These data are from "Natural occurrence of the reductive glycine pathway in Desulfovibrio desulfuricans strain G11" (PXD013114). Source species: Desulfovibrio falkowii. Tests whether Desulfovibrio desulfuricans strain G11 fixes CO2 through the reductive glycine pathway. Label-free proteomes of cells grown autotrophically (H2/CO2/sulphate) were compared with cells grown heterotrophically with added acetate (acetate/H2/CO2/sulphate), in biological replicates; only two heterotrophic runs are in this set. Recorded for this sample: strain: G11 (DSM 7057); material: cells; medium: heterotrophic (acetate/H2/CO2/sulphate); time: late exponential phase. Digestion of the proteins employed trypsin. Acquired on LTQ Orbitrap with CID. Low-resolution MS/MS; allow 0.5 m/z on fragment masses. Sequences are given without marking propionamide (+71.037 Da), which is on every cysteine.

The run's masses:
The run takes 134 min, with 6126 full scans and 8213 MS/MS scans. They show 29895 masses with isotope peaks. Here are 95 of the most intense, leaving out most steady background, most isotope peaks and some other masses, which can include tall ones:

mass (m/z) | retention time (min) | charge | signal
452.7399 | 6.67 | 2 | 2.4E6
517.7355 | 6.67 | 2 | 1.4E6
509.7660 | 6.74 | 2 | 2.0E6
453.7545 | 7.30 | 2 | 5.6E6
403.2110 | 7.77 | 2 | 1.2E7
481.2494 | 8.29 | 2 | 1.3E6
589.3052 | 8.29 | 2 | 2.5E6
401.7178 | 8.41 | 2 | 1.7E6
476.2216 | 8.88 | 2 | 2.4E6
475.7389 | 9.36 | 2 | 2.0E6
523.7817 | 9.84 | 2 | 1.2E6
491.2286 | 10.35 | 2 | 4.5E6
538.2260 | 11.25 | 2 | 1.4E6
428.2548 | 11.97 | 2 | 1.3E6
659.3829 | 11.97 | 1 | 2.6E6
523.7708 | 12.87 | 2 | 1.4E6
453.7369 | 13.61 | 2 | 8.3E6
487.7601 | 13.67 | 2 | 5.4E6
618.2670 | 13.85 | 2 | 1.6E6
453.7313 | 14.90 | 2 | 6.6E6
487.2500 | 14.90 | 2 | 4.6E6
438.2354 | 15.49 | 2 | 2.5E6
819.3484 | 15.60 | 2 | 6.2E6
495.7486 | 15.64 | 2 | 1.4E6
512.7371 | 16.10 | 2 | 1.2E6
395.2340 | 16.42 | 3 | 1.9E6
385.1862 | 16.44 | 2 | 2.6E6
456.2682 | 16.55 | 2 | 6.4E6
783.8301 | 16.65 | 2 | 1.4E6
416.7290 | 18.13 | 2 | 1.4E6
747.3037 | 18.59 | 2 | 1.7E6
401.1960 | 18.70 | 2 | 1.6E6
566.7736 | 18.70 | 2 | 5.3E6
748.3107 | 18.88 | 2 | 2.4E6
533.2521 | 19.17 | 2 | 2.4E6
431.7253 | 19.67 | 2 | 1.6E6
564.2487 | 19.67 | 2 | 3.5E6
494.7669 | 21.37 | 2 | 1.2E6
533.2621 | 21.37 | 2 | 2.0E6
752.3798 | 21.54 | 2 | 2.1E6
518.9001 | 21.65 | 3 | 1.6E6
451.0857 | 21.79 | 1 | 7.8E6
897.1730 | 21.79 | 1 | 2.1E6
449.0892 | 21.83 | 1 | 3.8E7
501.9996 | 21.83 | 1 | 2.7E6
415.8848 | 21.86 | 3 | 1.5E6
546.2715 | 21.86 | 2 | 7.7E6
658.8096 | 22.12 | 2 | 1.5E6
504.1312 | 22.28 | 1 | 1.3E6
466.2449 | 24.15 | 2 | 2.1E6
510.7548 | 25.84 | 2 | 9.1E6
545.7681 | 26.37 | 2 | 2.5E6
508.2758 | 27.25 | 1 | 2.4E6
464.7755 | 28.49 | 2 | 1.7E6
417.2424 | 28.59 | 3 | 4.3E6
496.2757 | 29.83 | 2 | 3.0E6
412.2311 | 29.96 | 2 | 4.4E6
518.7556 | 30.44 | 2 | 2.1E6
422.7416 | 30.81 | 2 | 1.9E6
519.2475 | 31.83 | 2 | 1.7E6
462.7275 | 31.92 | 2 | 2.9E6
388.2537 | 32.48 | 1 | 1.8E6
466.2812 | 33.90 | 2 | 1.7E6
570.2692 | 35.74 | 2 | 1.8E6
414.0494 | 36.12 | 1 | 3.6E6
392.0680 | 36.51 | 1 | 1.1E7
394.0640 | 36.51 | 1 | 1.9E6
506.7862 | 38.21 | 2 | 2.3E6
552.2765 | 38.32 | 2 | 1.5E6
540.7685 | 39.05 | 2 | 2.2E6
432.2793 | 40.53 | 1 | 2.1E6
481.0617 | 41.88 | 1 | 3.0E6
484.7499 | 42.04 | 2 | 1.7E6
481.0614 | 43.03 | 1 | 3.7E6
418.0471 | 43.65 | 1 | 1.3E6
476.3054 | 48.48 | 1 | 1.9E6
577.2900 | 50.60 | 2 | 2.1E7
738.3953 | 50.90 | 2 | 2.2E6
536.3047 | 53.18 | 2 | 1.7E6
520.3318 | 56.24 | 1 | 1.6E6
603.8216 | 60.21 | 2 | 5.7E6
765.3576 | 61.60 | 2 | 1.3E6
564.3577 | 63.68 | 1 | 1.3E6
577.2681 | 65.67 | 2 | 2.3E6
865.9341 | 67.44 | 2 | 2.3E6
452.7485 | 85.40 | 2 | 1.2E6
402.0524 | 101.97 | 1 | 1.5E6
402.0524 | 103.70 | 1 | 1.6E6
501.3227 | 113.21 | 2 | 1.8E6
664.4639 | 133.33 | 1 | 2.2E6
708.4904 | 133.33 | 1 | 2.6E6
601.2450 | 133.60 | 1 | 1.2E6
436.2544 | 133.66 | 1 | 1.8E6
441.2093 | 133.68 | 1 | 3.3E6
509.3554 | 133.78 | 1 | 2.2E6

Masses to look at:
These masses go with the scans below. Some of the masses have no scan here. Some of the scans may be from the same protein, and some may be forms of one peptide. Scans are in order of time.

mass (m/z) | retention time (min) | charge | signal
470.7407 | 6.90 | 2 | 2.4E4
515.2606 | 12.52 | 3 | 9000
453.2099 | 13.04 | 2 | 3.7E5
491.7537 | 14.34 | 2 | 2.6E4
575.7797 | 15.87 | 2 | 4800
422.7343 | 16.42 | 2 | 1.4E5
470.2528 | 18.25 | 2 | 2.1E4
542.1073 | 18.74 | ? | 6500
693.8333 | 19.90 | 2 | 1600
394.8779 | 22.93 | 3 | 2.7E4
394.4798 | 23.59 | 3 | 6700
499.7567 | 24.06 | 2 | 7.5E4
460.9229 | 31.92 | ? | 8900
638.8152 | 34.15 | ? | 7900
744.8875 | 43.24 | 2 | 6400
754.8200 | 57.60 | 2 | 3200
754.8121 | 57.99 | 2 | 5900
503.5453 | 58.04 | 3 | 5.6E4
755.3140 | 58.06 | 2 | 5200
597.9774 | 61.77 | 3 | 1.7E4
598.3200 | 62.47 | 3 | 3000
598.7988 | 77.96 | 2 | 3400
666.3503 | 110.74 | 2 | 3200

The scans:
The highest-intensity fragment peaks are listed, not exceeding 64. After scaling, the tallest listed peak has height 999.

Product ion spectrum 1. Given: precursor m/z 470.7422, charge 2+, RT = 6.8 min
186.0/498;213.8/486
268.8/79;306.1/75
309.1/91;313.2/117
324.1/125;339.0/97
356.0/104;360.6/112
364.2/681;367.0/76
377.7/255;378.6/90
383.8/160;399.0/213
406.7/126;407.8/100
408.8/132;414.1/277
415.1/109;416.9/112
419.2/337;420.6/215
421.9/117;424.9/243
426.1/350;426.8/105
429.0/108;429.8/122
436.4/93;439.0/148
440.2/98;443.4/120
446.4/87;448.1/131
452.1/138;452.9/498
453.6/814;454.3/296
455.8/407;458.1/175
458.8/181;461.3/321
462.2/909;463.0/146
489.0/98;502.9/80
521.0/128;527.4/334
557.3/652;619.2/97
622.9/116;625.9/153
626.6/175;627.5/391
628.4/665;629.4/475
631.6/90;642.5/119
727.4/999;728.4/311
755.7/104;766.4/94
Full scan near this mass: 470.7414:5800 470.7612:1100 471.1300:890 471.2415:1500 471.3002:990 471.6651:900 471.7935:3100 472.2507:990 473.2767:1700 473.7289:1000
Peak identities: 557.3 y4, 628.4 y5 +A, 727.4 y6 +V, 364.2 y6^2+, 313.2 b3 +NVV, 766.4 b7, 728.4 y6 isotope
Call: NVVAHCAR
Conf.: very strong

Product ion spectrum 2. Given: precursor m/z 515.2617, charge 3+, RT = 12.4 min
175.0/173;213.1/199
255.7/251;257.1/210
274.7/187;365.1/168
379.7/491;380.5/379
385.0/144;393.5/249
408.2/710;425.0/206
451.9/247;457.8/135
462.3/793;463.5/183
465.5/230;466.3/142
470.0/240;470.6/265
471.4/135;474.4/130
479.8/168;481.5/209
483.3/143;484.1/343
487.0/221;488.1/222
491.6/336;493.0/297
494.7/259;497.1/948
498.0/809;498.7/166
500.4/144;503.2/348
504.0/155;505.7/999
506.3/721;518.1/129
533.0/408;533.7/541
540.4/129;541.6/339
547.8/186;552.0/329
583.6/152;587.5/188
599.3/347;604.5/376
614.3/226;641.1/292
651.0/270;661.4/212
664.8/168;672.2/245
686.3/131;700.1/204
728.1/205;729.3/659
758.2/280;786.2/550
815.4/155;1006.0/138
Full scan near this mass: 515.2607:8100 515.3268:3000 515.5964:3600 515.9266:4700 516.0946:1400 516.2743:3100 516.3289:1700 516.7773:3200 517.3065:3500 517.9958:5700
Peak identities: 175.0 y1 +R, 462.3 y4 +DTA, 604.5 y6 +AA, 661.4 y7 +G, 758.2 y8 +P, 379.7 y8^2+, 815.4 y9 +G, 408.2 y9^2+, 587.5 y12^2+ +ETQ, 500.4 b4, 729.3 b6 +TQ, 365.1 b6^2+, 786.2 b7 +G, 393.5 b7^2+, 470.6 b9^2+ +PG, 506.3 b10^2+ +A, 541.6 b11^2+ +A, 599.3 b12^2+ +D, 533.0 y5 or b11-18^2+
Call: KIEETQGPGAADTAR
Conf.: very strong

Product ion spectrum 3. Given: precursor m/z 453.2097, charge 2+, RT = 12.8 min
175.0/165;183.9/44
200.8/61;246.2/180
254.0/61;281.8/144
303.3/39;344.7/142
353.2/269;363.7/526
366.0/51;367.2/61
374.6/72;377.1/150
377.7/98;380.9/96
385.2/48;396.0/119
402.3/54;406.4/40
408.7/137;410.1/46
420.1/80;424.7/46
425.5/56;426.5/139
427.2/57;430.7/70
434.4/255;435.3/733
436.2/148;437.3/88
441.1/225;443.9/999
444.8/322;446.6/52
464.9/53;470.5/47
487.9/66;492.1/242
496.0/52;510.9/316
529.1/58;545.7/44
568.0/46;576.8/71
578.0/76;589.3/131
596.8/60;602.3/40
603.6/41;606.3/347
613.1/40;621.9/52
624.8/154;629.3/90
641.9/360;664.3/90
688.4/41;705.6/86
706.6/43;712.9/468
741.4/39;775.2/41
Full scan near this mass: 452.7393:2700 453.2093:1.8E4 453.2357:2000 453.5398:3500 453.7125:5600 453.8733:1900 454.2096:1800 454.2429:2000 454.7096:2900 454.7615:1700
Peak identities: 175.0 y1 +R, 246.2 y2 +A, 377.1 y3 +M, 492.1 y4 +D, 606.3 y5 +N, 353.2 y6^2+ +V, 529.1 b5, 443.9 precursor-18^2+
Call: EAVNDMAR
Conf.: very strong

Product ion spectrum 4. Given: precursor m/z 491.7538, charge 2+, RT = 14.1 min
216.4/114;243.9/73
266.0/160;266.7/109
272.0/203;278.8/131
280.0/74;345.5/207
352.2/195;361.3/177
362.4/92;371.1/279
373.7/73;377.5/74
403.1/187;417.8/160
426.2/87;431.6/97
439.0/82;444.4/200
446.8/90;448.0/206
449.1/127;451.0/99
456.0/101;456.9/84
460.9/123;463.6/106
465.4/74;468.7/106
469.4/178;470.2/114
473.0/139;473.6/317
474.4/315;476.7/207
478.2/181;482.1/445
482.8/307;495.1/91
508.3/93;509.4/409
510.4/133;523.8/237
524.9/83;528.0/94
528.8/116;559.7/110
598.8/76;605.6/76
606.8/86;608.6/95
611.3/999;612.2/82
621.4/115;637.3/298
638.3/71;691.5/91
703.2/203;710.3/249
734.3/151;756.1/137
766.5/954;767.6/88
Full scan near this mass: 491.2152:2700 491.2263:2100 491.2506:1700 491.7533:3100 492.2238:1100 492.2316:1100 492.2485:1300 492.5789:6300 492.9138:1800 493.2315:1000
Peak identities: 361.3 y3 +GRE, 637.3 y5 +YL, 766.5 y6 +E, 448.0 y7^2+ +K, 216.4 b2 +SK, 508.3 b4 +EY, 621.4 b5 +L, 482.1 precursor-18^2+, 638.3 y5 isotope, 767.6 y6 isotope
Call: SKEYLGRE with an M+1 precursor
Conf.: very strong

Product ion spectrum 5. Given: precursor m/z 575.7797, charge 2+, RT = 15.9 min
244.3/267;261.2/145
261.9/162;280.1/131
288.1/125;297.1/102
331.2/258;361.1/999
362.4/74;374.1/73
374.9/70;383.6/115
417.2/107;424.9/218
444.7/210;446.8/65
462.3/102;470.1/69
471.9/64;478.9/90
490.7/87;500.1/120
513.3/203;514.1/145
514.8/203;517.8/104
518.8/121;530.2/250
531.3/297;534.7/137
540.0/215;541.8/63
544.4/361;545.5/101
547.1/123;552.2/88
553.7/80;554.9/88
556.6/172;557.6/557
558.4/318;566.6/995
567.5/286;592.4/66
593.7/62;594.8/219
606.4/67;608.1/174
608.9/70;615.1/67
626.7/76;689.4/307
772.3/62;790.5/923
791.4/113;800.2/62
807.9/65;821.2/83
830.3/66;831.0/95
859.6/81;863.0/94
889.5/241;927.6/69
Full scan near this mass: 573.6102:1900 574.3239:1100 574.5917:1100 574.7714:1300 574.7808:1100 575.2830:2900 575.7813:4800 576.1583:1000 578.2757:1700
Peak identities: 288.1 y2 +LR, 417.2 y3 +E, 689.4 y6 +GSQ, 790.5 y7 +T, 889.5 y8 +V, 361.1 b3 +M[Oxidation]NV, 462.3 b4 +T, 606.4 b6 +GS, 772.3 y7-18, 566.6 precursor-18^2+, 791.4 y7 isotope
Call: M[Oxidation]NVTGSQELR
Conf.: very strong

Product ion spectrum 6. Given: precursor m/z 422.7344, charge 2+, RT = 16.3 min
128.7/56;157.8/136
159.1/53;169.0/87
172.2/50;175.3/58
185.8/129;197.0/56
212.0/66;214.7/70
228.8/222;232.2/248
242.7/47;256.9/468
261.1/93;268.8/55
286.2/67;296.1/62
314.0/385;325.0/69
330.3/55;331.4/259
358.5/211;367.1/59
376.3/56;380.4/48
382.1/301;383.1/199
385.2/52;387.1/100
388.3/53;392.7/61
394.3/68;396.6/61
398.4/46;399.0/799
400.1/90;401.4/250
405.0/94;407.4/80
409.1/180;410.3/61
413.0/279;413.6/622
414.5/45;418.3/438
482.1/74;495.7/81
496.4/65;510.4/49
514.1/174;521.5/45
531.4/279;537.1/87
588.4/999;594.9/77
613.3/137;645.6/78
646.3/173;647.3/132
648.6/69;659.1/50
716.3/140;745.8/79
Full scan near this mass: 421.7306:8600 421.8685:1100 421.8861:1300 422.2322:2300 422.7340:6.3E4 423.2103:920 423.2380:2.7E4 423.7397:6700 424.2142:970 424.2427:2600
Peak identities: 175.3 y1 +R, 232.2 y2 +G, 418.3 y4 +SV, 531.4 y5 +I, 588.4 y6 +G, 716.3 y8 +GA, 185.8 b3 +AGG, 256.9 b4 +A, 314.0 b5 +G, 514.1 b7 +IS, 613.3 b8 +V, 296.1 b5-18, 409.1 b6-18, 413.6 precursor-18^2+, 410.3 b6-18 isotope
Call: AGGAGISVGR
Conf.: very strong

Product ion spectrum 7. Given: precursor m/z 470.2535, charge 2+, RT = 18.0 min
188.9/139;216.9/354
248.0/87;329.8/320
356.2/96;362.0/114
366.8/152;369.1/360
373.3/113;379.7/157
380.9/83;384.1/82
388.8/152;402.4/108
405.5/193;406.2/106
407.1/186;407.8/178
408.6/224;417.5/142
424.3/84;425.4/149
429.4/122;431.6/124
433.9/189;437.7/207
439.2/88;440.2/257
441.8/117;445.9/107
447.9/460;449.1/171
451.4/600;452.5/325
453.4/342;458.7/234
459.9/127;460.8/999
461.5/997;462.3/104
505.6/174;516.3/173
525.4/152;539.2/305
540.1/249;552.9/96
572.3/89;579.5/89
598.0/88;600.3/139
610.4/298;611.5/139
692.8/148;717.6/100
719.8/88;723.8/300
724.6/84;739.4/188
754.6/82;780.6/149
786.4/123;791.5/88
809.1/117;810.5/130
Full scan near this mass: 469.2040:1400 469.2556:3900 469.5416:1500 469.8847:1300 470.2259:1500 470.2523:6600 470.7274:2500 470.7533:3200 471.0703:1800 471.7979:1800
Peak identities: 369.1 y3 +GHR, 539.2 y5 +GI, 216.9 b2 +SE, 440.2 b5-18, 188.9 a2, 610.4 y6 or b7-18, 460.8 precursor-18^2+
Call: SEIAGIGHR
Conf.: strong

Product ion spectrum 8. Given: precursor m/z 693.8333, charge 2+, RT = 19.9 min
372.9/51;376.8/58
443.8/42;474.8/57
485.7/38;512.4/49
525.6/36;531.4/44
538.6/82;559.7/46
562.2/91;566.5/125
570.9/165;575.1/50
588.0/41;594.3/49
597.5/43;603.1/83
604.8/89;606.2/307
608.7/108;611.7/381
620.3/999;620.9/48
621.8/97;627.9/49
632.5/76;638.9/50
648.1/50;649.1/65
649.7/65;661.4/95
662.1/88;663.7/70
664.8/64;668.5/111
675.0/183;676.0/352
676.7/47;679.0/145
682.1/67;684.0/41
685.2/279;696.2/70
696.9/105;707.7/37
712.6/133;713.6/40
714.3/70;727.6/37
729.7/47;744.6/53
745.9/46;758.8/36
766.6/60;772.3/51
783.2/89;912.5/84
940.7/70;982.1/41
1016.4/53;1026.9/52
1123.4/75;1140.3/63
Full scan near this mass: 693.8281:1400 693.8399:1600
Peak identities: 1016.4 y9, 608.7 y11^2+ +EA, 783.2 b8, 912.5 b9 +E, 570.9 b11^2+ +NN, 620.3 b12^2+ +V, 772.3 y7-17, 1123.4 b11-17
Call: LGEAARNAENNVE
Conf.: very strong

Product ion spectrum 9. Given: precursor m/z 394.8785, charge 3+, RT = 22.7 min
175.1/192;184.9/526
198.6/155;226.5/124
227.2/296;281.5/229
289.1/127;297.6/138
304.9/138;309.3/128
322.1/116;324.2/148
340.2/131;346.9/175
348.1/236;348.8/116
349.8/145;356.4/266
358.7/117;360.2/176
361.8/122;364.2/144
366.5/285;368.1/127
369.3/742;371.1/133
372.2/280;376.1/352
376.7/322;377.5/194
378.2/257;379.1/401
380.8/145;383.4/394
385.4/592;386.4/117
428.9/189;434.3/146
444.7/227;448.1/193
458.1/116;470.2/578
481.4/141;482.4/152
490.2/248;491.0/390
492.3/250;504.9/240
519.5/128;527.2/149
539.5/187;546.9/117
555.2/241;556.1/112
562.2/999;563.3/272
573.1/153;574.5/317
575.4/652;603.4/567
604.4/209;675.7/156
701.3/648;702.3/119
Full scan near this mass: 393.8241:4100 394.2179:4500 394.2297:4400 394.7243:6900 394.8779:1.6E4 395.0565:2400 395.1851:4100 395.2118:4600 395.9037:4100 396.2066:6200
Peak identities: 175.1 y1 +R, 369.3 y3 +GH, 482.4 y4 +I, 470.2 y9^2+, 701.3 b7, 504.9 b10^2+ +IGH, 702.3 b7 isotope
Call: DKSEIAGIGHR
Conf.: very strong

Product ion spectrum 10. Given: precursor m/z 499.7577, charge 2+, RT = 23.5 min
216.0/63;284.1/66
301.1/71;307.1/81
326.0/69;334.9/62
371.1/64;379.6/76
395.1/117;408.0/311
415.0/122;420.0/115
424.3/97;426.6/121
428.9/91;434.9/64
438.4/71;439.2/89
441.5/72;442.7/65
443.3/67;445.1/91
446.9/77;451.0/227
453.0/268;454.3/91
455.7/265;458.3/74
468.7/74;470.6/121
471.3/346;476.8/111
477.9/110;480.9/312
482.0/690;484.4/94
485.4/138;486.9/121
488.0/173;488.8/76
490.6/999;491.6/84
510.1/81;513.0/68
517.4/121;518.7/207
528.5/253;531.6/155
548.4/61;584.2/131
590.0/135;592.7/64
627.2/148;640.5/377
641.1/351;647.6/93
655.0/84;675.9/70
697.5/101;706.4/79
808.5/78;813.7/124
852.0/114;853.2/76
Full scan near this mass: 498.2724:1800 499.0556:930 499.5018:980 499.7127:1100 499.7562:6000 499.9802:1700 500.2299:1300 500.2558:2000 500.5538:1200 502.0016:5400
Peak identities: 284.1 y2 +HK, 415.0 y3 +M, 528.5 y4 +L, 627.2 y5 +V, 301.1 b4, 584.2 b7 +AVL, 471.3 b6 or y9^2+, 490.6 precursor-18^2+
Call: GGADAVLMHK
Conf.: very strong

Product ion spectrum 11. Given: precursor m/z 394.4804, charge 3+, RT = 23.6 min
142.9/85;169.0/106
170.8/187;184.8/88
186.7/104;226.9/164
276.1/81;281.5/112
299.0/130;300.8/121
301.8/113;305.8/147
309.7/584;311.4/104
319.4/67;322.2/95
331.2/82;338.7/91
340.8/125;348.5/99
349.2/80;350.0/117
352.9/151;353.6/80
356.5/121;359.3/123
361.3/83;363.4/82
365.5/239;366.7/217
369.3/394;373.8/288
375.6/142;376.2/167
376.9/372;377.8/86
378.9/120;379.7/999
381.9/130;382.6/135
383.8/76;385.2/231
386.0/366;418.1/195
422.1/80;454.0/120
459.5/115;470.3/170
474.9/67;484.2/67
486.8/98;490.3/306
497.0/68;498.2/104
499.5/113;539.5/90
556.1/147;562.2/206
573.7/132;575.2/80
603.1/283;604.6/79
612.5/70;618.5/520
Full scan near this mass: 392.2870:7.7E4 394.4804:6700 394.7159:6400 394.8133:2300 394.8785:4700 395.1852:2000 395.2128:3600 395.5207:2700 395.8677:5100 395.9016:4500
Peak identities: none made
Call: unknown

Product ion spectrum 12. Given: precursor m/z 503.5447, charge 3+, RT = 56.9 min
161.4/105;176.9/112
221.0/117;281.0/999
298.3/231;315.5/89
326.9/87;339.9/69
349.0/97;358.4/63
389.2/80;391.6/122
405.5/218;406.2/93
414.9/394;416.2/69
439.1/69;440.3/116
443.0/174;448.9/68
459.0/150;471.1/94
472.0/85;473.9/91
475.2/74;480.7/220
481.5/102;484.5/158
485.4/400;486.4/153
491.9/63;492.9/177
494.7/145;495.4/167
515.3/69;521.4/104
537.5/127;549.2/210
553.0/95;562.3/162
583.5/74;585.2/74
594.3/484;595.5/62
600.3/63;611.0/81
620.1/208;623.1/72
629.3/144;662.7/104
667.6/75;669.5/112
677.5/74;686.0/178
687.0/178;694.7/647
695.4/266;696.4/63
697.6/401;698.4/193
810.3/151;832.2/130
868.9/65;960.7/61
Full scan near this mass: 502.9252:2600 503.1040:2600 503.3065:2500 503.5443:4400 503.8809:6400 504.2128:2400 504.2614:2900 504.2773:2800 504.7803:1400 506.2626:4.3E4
Peak identities: 443.0 y3 +HMR, 629.3 y5 +DA, 416.2 y7^2+ +SD, 480.7 y8^2+ +E, 537.5 y9^2+ +L, 594.3 y10^2+ +N, 549.2 b4
Call: CFNLESDDAHMR
Conf.: strong

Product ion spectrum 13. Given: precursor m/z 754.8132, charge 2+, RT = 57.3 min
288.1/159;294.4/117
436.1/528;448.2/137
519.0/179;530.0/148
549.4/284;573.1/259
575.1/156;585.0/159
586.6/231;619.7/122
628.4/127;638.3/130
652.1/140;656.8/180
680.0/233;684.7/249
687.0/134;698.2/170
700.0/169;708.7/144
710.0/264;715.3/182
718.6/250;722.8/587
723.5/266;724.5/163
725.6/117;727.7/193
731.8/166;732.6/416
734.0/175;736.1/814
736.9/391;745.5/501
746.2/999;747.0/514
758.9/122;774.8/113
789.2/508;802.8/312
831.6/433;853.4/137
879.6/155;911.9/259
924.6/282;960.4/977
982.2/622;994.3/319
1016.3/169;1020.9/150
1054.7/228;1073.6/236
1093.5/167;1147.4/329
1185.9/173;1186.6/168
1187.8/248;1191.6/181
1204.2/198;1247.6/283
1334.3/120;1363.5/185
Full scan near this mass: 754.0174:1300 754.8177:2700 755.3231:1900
Peak identities: 831.6 y7, 960.4 y8 +E, 1073.6 y9 +L, 1187.8 y10 +N, 436.1 b3 +CFN, 549.4 b4 +L, 1186.6 b10-17, 294.4 a2, 746.2 precursor-18^2+
Call: CFNLESDDAHMR
Conf.: strong

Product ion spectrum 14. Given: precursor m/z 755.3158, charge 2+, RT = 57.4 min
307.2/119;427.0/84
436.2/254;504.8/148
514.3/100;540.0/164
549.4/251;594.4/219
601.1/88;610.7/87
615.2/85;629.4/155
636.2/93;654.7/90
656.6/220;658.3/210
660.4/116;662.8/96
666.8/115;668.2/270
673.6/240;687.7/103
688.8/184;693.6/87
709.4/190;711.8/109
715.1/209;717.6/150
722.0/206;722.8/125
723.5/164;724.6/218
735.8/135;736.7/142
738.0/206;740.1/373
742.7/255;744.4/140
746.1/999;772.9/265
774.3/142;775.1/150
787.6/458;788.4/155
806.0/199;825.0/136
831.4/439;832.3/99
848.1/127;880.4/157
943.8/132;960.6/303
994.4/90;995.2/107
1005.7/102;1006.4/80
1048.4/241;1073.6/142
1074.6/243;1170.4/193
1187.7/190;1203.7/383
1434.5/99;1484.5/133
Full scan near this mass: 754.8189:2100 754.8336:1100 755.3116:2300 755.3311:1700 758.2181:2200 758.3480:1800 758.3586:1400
Peak identities: 514.3 y4, 629.4 y5 +D, 744.4 y6 +D, 831.4 y7 +S, 960.6 y8 +E, 1073.6 y9 +L, 1187.7 y10 +N, 594.4 y10^2+, 436.2 b3 +CFN, 549.4 b4 +L, 880.4 b7 +ESD, 1203.7 b10 +DAH, 660.4 b5-18, 1048.4 b9-18, 668.2 y11^2+ or b11^2+, 746.1 precursor-18^2+, 832.3 y7 isotope
Call: CFNLESDDAHMR with an M+1 precursor
Conf.: very strong

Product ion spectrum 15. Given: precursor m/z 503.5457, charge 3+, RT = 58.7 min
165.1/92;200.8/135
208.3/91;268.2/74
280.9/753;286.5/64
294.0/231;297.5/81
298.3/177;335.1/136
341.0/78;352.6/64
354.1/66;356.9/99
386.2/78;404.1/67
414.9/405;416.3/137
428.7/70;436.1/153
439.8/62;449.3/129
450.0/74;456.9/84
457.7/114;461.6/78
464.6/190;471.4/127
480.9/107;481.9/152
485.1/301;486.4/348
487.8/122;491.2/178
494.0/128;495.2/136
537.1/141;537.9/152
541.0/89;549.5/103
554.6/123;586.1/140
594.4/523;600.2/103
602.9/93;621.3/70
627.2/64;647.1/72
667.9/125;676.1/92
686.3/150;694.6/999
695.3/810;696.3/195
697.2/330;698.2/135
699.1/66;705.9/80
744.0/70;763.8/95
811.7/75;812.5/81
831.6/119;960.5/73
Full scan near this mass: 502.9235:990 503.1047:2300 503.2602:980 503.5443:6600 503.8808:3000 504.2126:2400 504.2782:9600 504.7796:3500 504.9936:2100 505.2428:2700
The same precursor as scan 12, but 2 min later. Recurring here: that scan's y7^2+, y8^2+, y9^2+ and y10^2+.
Peak identities: 416.3 y7^2+, 960.5 y8 +E, 480.9 y8^2+, 537.1 y9^2+ +L, 594.4 y10^2+ +N, 436.1 b3 +CFN, 294.0 a2, 667.9 b11^2+ or y11^2+
Call: CFNLESDDAHMR
Conf.: strong

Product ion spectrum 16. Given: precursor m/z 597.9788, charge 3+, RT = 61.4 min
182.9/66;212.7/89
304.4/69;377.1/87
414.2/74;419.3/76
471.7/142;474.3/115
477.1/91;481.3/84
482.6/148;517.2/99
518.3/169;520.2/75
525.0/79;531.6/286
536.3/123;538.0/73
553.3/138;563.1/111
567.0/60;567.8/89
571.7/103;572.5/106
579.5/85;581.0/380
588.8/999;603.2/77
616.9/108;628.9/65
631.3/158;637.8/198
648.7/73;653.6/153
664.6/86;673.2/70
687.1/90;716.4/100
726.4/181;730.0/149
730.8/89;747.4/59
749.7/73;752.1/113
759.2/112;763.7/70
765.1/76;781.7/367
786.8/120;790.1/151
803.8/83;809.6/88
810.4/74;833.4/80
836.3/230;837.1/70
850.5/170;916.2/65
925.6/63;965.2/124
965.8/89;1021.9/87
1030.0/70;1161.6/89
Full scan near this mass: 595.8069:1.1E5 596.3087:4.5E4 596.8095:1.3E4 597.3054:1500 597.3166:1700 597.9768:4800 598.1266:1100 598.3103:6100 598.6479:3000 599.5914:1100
Peak identities: 419.3 y3 +DER, 518.3 y4 +V, 631.3 y5 +L, 414.2 y7^2+ +PV, 471.7 y8^2+ +D, 850.5 b9, 531.6 b11^2+ +DP, 1161.6 b12 +V, 581.0 b12^2+, 637.8 b13^2+ +L, 809.6 b16^2+ +VDE, 474.3 b10-18^2+, 572.5 b12-18^2+, 628.9 b13-18^2+, 781.7 y15-18^2+ or y15-17^2+
Call: VLHGGEAVSDPVLVDER
Conf.: very strong

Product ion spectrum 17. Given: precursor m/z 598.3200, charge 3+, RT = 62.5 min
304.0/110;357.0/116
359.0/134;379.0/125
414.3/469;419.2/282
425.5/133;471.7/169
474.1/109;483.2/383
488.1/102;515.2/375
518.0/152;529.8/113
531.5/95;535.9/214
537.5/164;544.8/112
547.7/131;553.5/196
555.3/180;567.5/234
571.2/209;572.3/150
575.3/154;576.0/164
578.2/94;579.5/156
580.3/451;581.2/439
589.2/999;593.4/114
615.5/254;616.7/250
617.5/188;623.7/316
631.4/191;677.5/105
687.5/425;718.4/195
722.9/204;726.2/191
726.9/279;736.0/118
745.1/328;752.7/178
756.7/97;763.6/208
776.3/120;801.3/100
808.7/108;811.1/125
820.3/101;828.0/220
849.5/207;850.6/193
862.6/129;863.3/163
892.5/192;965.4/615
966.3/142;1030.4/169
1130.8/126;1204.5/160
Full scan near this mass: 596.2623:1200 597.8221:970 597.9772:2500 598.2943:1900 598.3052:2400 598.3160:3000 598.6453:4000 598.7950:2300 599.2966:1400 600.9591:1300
Peak identities: 304.0 y2 +ER, 419.2 y3 +D, 631.4 y5 +LV, 414.3 y7^2+ +PV, 471.7 y8^2+ +D, 515.2 y9^2+ +S, 593.4 b6, 763.6 b8 +AV, 965.4 b10 +SD, 483.2 b10^2+, 687.5 b14^2+, 745.1 b15^2+ +D, 575.3 b6-18, 966.3 b10 isotope
Call: VLHGGEAVSDPVLVDER with an M+1 precursor
Conf.: very strong

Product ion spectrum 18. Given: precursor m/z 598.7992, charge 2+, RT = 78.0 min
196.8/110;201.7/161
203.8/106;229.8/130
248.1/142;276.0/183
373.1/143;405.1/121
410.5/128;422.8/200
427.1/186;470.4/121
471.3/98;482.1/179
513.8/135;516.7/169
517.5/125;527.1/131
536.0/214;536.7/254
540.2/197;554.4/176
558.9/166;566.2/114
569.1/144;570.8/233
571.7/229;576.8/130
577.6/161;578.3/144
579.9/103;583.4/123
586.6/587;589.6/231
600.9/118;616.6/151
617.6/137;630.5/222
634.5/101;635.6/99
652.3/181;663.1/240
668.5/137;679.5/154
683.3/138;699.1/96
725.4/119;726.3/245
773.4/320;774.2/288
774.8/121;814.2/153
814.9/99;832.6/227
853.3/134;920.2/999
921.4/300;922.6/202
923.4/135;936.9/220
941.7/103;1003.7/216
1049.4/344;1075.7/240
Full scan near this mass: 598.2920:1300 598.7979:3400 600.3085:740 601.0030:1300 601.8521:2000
Peak identities: 373.1 y3 +LLK, 470.4 y4 +P, 773.4 y6 +CE, 920.2 y7 +F, 276.0 b2 +CT, 726.3 b5 +FCE, 1049.4 b8 +PLL, 405.1 b3-18, 248.1 a2, 921.4 y7 isotope
Call: CTFCEPLLK with an M+1 precursor
Conf.: very strong

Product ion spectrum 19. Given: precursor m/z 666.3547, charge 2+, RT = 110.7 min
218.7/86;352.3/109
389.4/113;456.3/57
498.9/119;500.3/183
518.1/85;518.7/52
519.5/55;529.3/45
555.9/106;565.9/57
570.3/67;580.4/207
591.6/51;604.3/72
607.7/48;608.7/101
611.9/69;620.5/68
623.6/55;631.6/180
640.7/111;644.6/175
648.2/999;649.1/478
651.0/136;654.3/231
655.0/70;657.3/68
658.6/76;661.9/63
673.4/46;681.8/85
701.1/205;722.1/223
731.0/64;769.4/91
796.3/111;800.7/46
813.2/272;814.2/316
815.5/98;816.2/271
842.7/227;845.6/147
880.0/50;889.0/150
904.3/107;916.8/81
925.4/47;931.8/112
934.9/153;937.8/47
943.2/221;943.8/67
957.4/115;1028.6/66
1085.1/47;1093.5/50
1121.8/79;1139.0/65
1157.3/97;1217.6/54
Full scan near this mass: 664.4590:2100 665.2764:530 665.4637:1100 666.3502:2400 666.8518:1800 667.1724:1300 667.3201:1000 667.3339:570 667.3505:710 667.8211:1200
Peak identities: 518.1 y4, 904.3 y8, 498.9 b6, 570.3 b7 +A, 701.1 b8 +M, 814.2 b9 +L, 943.2 b10 +E, 1157.3 b12 +TI, 816.2 y7-17, 957.4 y9-18, 796.3 b9-18, 925.4 b10-18, 657.3 precursor-18^2+
Call: GVEAAAAMLETIR
Conf.: very strong

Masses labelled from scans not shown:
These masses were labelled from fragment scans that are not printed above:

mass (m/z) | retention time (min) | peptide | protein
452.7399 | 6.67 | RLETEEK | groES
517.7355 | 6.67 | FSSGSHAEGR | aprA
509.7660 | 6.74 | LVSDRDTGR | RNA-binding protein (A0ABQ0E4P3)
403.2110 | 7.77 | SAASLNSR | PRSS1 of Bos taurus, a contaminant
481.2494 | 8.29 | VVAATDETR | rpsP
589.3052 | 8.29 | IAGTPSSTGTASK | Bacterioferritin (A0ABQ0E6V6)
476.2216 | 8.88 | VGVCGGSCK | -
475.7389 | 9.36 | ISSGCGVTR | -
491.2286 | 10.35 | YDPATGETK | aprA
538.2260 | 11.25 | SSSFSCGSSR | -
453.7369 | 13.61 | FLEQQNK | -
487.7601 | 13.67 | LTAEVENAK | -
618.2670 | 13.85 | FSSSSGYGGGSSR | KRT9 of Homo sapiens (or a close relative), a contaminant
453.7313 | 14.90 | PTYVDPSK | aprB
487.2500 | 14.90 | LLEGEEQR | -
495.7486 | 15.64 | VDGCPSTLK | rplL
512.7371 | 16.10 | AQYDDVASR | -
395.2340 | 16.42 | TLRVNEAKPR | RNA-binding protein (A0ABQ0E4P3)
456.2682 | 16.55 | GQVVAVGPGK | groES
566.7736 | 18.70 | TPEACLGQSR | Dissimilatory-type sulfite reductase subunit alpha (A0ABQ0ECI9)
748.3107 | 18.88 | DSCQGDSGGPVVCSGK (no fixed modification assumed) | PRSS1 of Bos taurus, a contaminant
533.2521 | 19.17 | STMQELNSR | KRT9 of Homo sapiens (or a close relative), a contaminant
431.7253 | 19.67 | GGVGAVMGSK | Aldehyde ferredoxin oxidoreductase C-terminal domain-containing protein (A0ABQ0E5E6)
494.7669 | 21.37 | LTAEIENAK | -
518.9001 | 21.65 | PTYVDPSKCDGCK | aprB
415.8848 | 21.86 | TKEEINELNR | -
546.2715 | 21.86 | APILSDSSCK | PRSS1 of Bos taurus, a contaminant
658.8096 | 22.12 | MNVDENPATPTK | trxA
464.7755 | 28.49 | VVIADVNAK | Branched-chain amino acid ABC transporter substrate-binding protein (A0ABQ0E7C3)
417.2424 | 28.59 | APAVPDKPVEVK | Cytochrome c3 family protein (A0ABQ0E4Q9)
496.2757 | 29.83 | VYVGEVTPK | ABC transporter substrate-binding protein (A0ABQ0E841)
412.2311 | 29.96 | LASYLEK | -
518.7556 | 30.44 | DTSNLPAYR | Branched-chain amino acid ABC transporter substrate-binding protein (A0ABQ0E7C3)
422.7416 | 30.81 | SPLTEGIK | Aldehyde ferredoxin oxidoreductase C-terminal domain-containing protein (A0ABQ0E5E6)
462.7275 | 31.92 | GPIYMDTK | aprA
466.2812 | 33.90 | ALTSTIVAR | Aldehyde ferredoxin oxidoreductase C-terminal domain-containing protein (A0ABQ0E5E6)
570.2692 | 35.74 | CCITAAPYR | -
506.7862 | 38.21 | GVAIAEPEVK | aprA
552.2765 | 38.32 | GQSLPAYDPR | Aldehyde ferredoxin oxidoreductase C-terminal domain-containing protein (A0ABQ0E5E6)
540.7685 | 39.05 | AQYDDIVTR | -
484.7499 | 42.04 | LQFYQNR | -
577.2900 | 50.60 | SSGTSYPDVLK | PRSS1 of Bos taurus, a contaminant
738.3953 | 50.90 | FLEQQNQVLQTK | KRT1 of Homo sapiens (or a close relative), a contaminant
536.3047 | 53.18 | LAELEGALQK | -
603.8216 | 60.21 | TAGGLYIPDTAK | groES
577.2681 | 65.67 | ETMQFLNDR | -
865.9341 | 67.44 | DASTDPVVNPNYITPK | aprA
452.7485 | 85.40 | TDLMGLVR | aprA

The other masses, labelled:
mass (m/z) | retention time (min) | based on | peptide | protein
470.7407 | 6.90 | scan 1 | NVVAHCAR | 2-amino-3,7-dideoxy-D-threo-hept-6-ulosonate synthase (A0ABQ0EAZ3)
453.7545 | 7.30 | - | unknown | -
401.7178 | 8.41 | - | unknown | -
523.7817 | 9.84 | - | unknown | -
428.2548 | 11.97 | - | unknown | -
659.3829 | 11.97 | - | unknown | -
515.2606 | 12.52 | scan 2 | KIEETQGPGAADTAR | 4Fe-4S dicluster domain-containing protein (A0ABQ0E4K4)
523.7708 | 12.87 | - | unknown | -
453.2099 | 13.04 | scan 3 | EAVNDMAR | 2-amino-3,7-dideoxy-D-threo-hept-6-ulosonate synthase (A0ABQ0EAZ3)
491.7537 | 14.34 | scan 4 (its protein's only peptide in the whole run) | SKEYLGRE with an M+1 precursor | efp (rests on one peptide)
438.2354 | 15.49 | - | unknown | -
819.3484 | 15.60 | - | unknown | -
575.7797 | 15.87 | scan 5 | M[Oxidation]NVTGSQELR | Uncharacterized protein (A0ABQ0E6E5)
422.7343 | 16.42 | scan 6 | AGGAGISVGR | 2-amino-3,7-dideoxy-D-threo-hept-6-ulosonate synthase (A0ABQ0EAZ3)
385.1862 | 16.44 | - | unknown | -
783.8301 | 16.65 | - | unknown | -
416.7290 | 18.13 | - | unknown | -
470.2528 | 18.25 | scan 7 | SEIAGIGHR | ackA
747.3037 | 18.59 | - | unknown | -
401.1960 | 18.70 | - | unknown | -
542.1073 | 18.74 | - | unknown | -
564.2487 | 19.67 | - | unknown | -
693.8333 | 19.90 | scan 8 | LGEAARNAENNVE | Uncharacterized protein (A0ABQ0E6E5)
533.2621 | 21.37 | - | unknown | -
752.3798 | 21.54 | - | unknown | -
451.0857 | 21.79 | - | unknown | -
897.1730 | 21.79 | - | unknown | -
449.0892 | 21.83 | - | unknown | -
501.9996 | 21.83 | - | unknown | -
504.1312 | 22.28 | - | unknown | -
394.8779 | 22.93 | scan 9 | DKSEIAGIGHR | ackA
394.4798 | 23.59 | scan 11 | unknown | -
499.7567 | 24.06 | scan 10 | GGADAVLMHK | 2-amino-3,7-dideoxy-D-threo-hept-6-ulosonate synthase (A0ABQ0EAZ3)
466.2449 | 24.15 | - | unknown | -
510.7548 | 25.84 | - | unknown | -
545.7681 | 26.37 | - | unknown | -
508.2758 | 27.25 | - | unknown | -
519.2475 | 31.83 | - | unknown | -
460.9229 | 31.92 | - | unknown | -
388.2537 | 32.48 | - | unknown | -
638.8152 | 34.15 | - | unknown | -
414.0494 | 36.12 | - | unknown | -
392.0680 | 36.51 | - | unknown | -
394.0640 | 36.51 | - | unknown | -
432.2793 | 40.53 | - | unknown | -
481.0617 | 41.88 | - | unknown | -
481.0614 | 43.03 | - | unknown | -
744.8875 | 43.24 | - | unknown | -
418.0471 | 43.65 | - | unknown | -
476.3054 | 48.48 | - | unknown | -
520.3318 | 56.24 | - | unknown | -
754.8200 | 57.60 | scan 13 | CFNLESDDAHMR | Uncharacterized protein (A0ABQ0E6E5)
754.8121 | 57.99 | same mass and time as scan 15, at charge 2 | CFNLESDDAHMR | Uncharacterized protein (A0ABQ0E6E5)
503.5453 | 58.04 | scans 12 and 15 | CFNLESDDAHMR | Uncharacterized protein (A0ABQ0E6E5)
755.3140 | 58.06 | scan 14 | CFNLESDDAHMR with an M+1 precursor | Uncharacterized protein (A0ABQ0E6E5)
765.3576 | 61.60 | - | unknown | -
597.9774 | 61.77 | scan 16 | VLHGGEAVSDPVLVDER | ackA
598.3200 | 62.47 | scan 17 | VLHGGEAVSDPVLVDER with an M+1 precursor | ackA
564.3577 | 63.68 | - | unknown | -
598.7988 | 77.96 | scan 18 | CTFCEPLLK with an M+1 precursor | 4Fe-4S dicluster domain-containing protein (A0ABQ0E4K4)
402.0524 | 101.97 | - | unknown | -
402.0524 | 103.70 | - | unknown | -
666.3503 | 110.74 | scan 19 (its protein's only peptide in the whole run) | GVEAAAAMLETIR | ribE (rests on one peptide)
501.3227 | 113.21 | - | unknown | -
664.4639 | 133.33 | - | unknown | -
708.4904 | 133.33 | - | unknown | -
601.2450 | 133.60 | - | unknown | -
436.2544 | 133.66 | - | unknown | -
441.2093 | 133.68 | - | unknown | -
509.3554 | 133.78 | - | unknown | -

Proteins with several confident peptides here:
- Scans 1, 3, 6 and 10: 4 peptides of 2-amino-3,7-dideoxy-D-threo-hept-6-ulosonate synthase (Defa_23900, A0ABQ0EAZ3). These scans cover residues 42-59, 159-166 and 222-231 of its 265 residues.
- Scans 2 and 18: 2 peptides of 4Fe-4S dicluster domain-containing protein (Defa_01510, A0ABQ0E4K4). These scans cover residues 169-177 and 332-346 of its 367 residues.
- Scans 5, 8, 12, 13, 14 and 15: 3 peptides of Uncharacterized protein (Defa_07350, A0ABQ0E6E5). These scans cover residues 1-10, 112-123 and 130-142 of its 142 residues.
- Scans 7, 9, 16 and 17: 3 peptides of Acetate kinase (ackA, A0ABQ0EBJ5). These scans cover residues 85-112 of its 403 residues.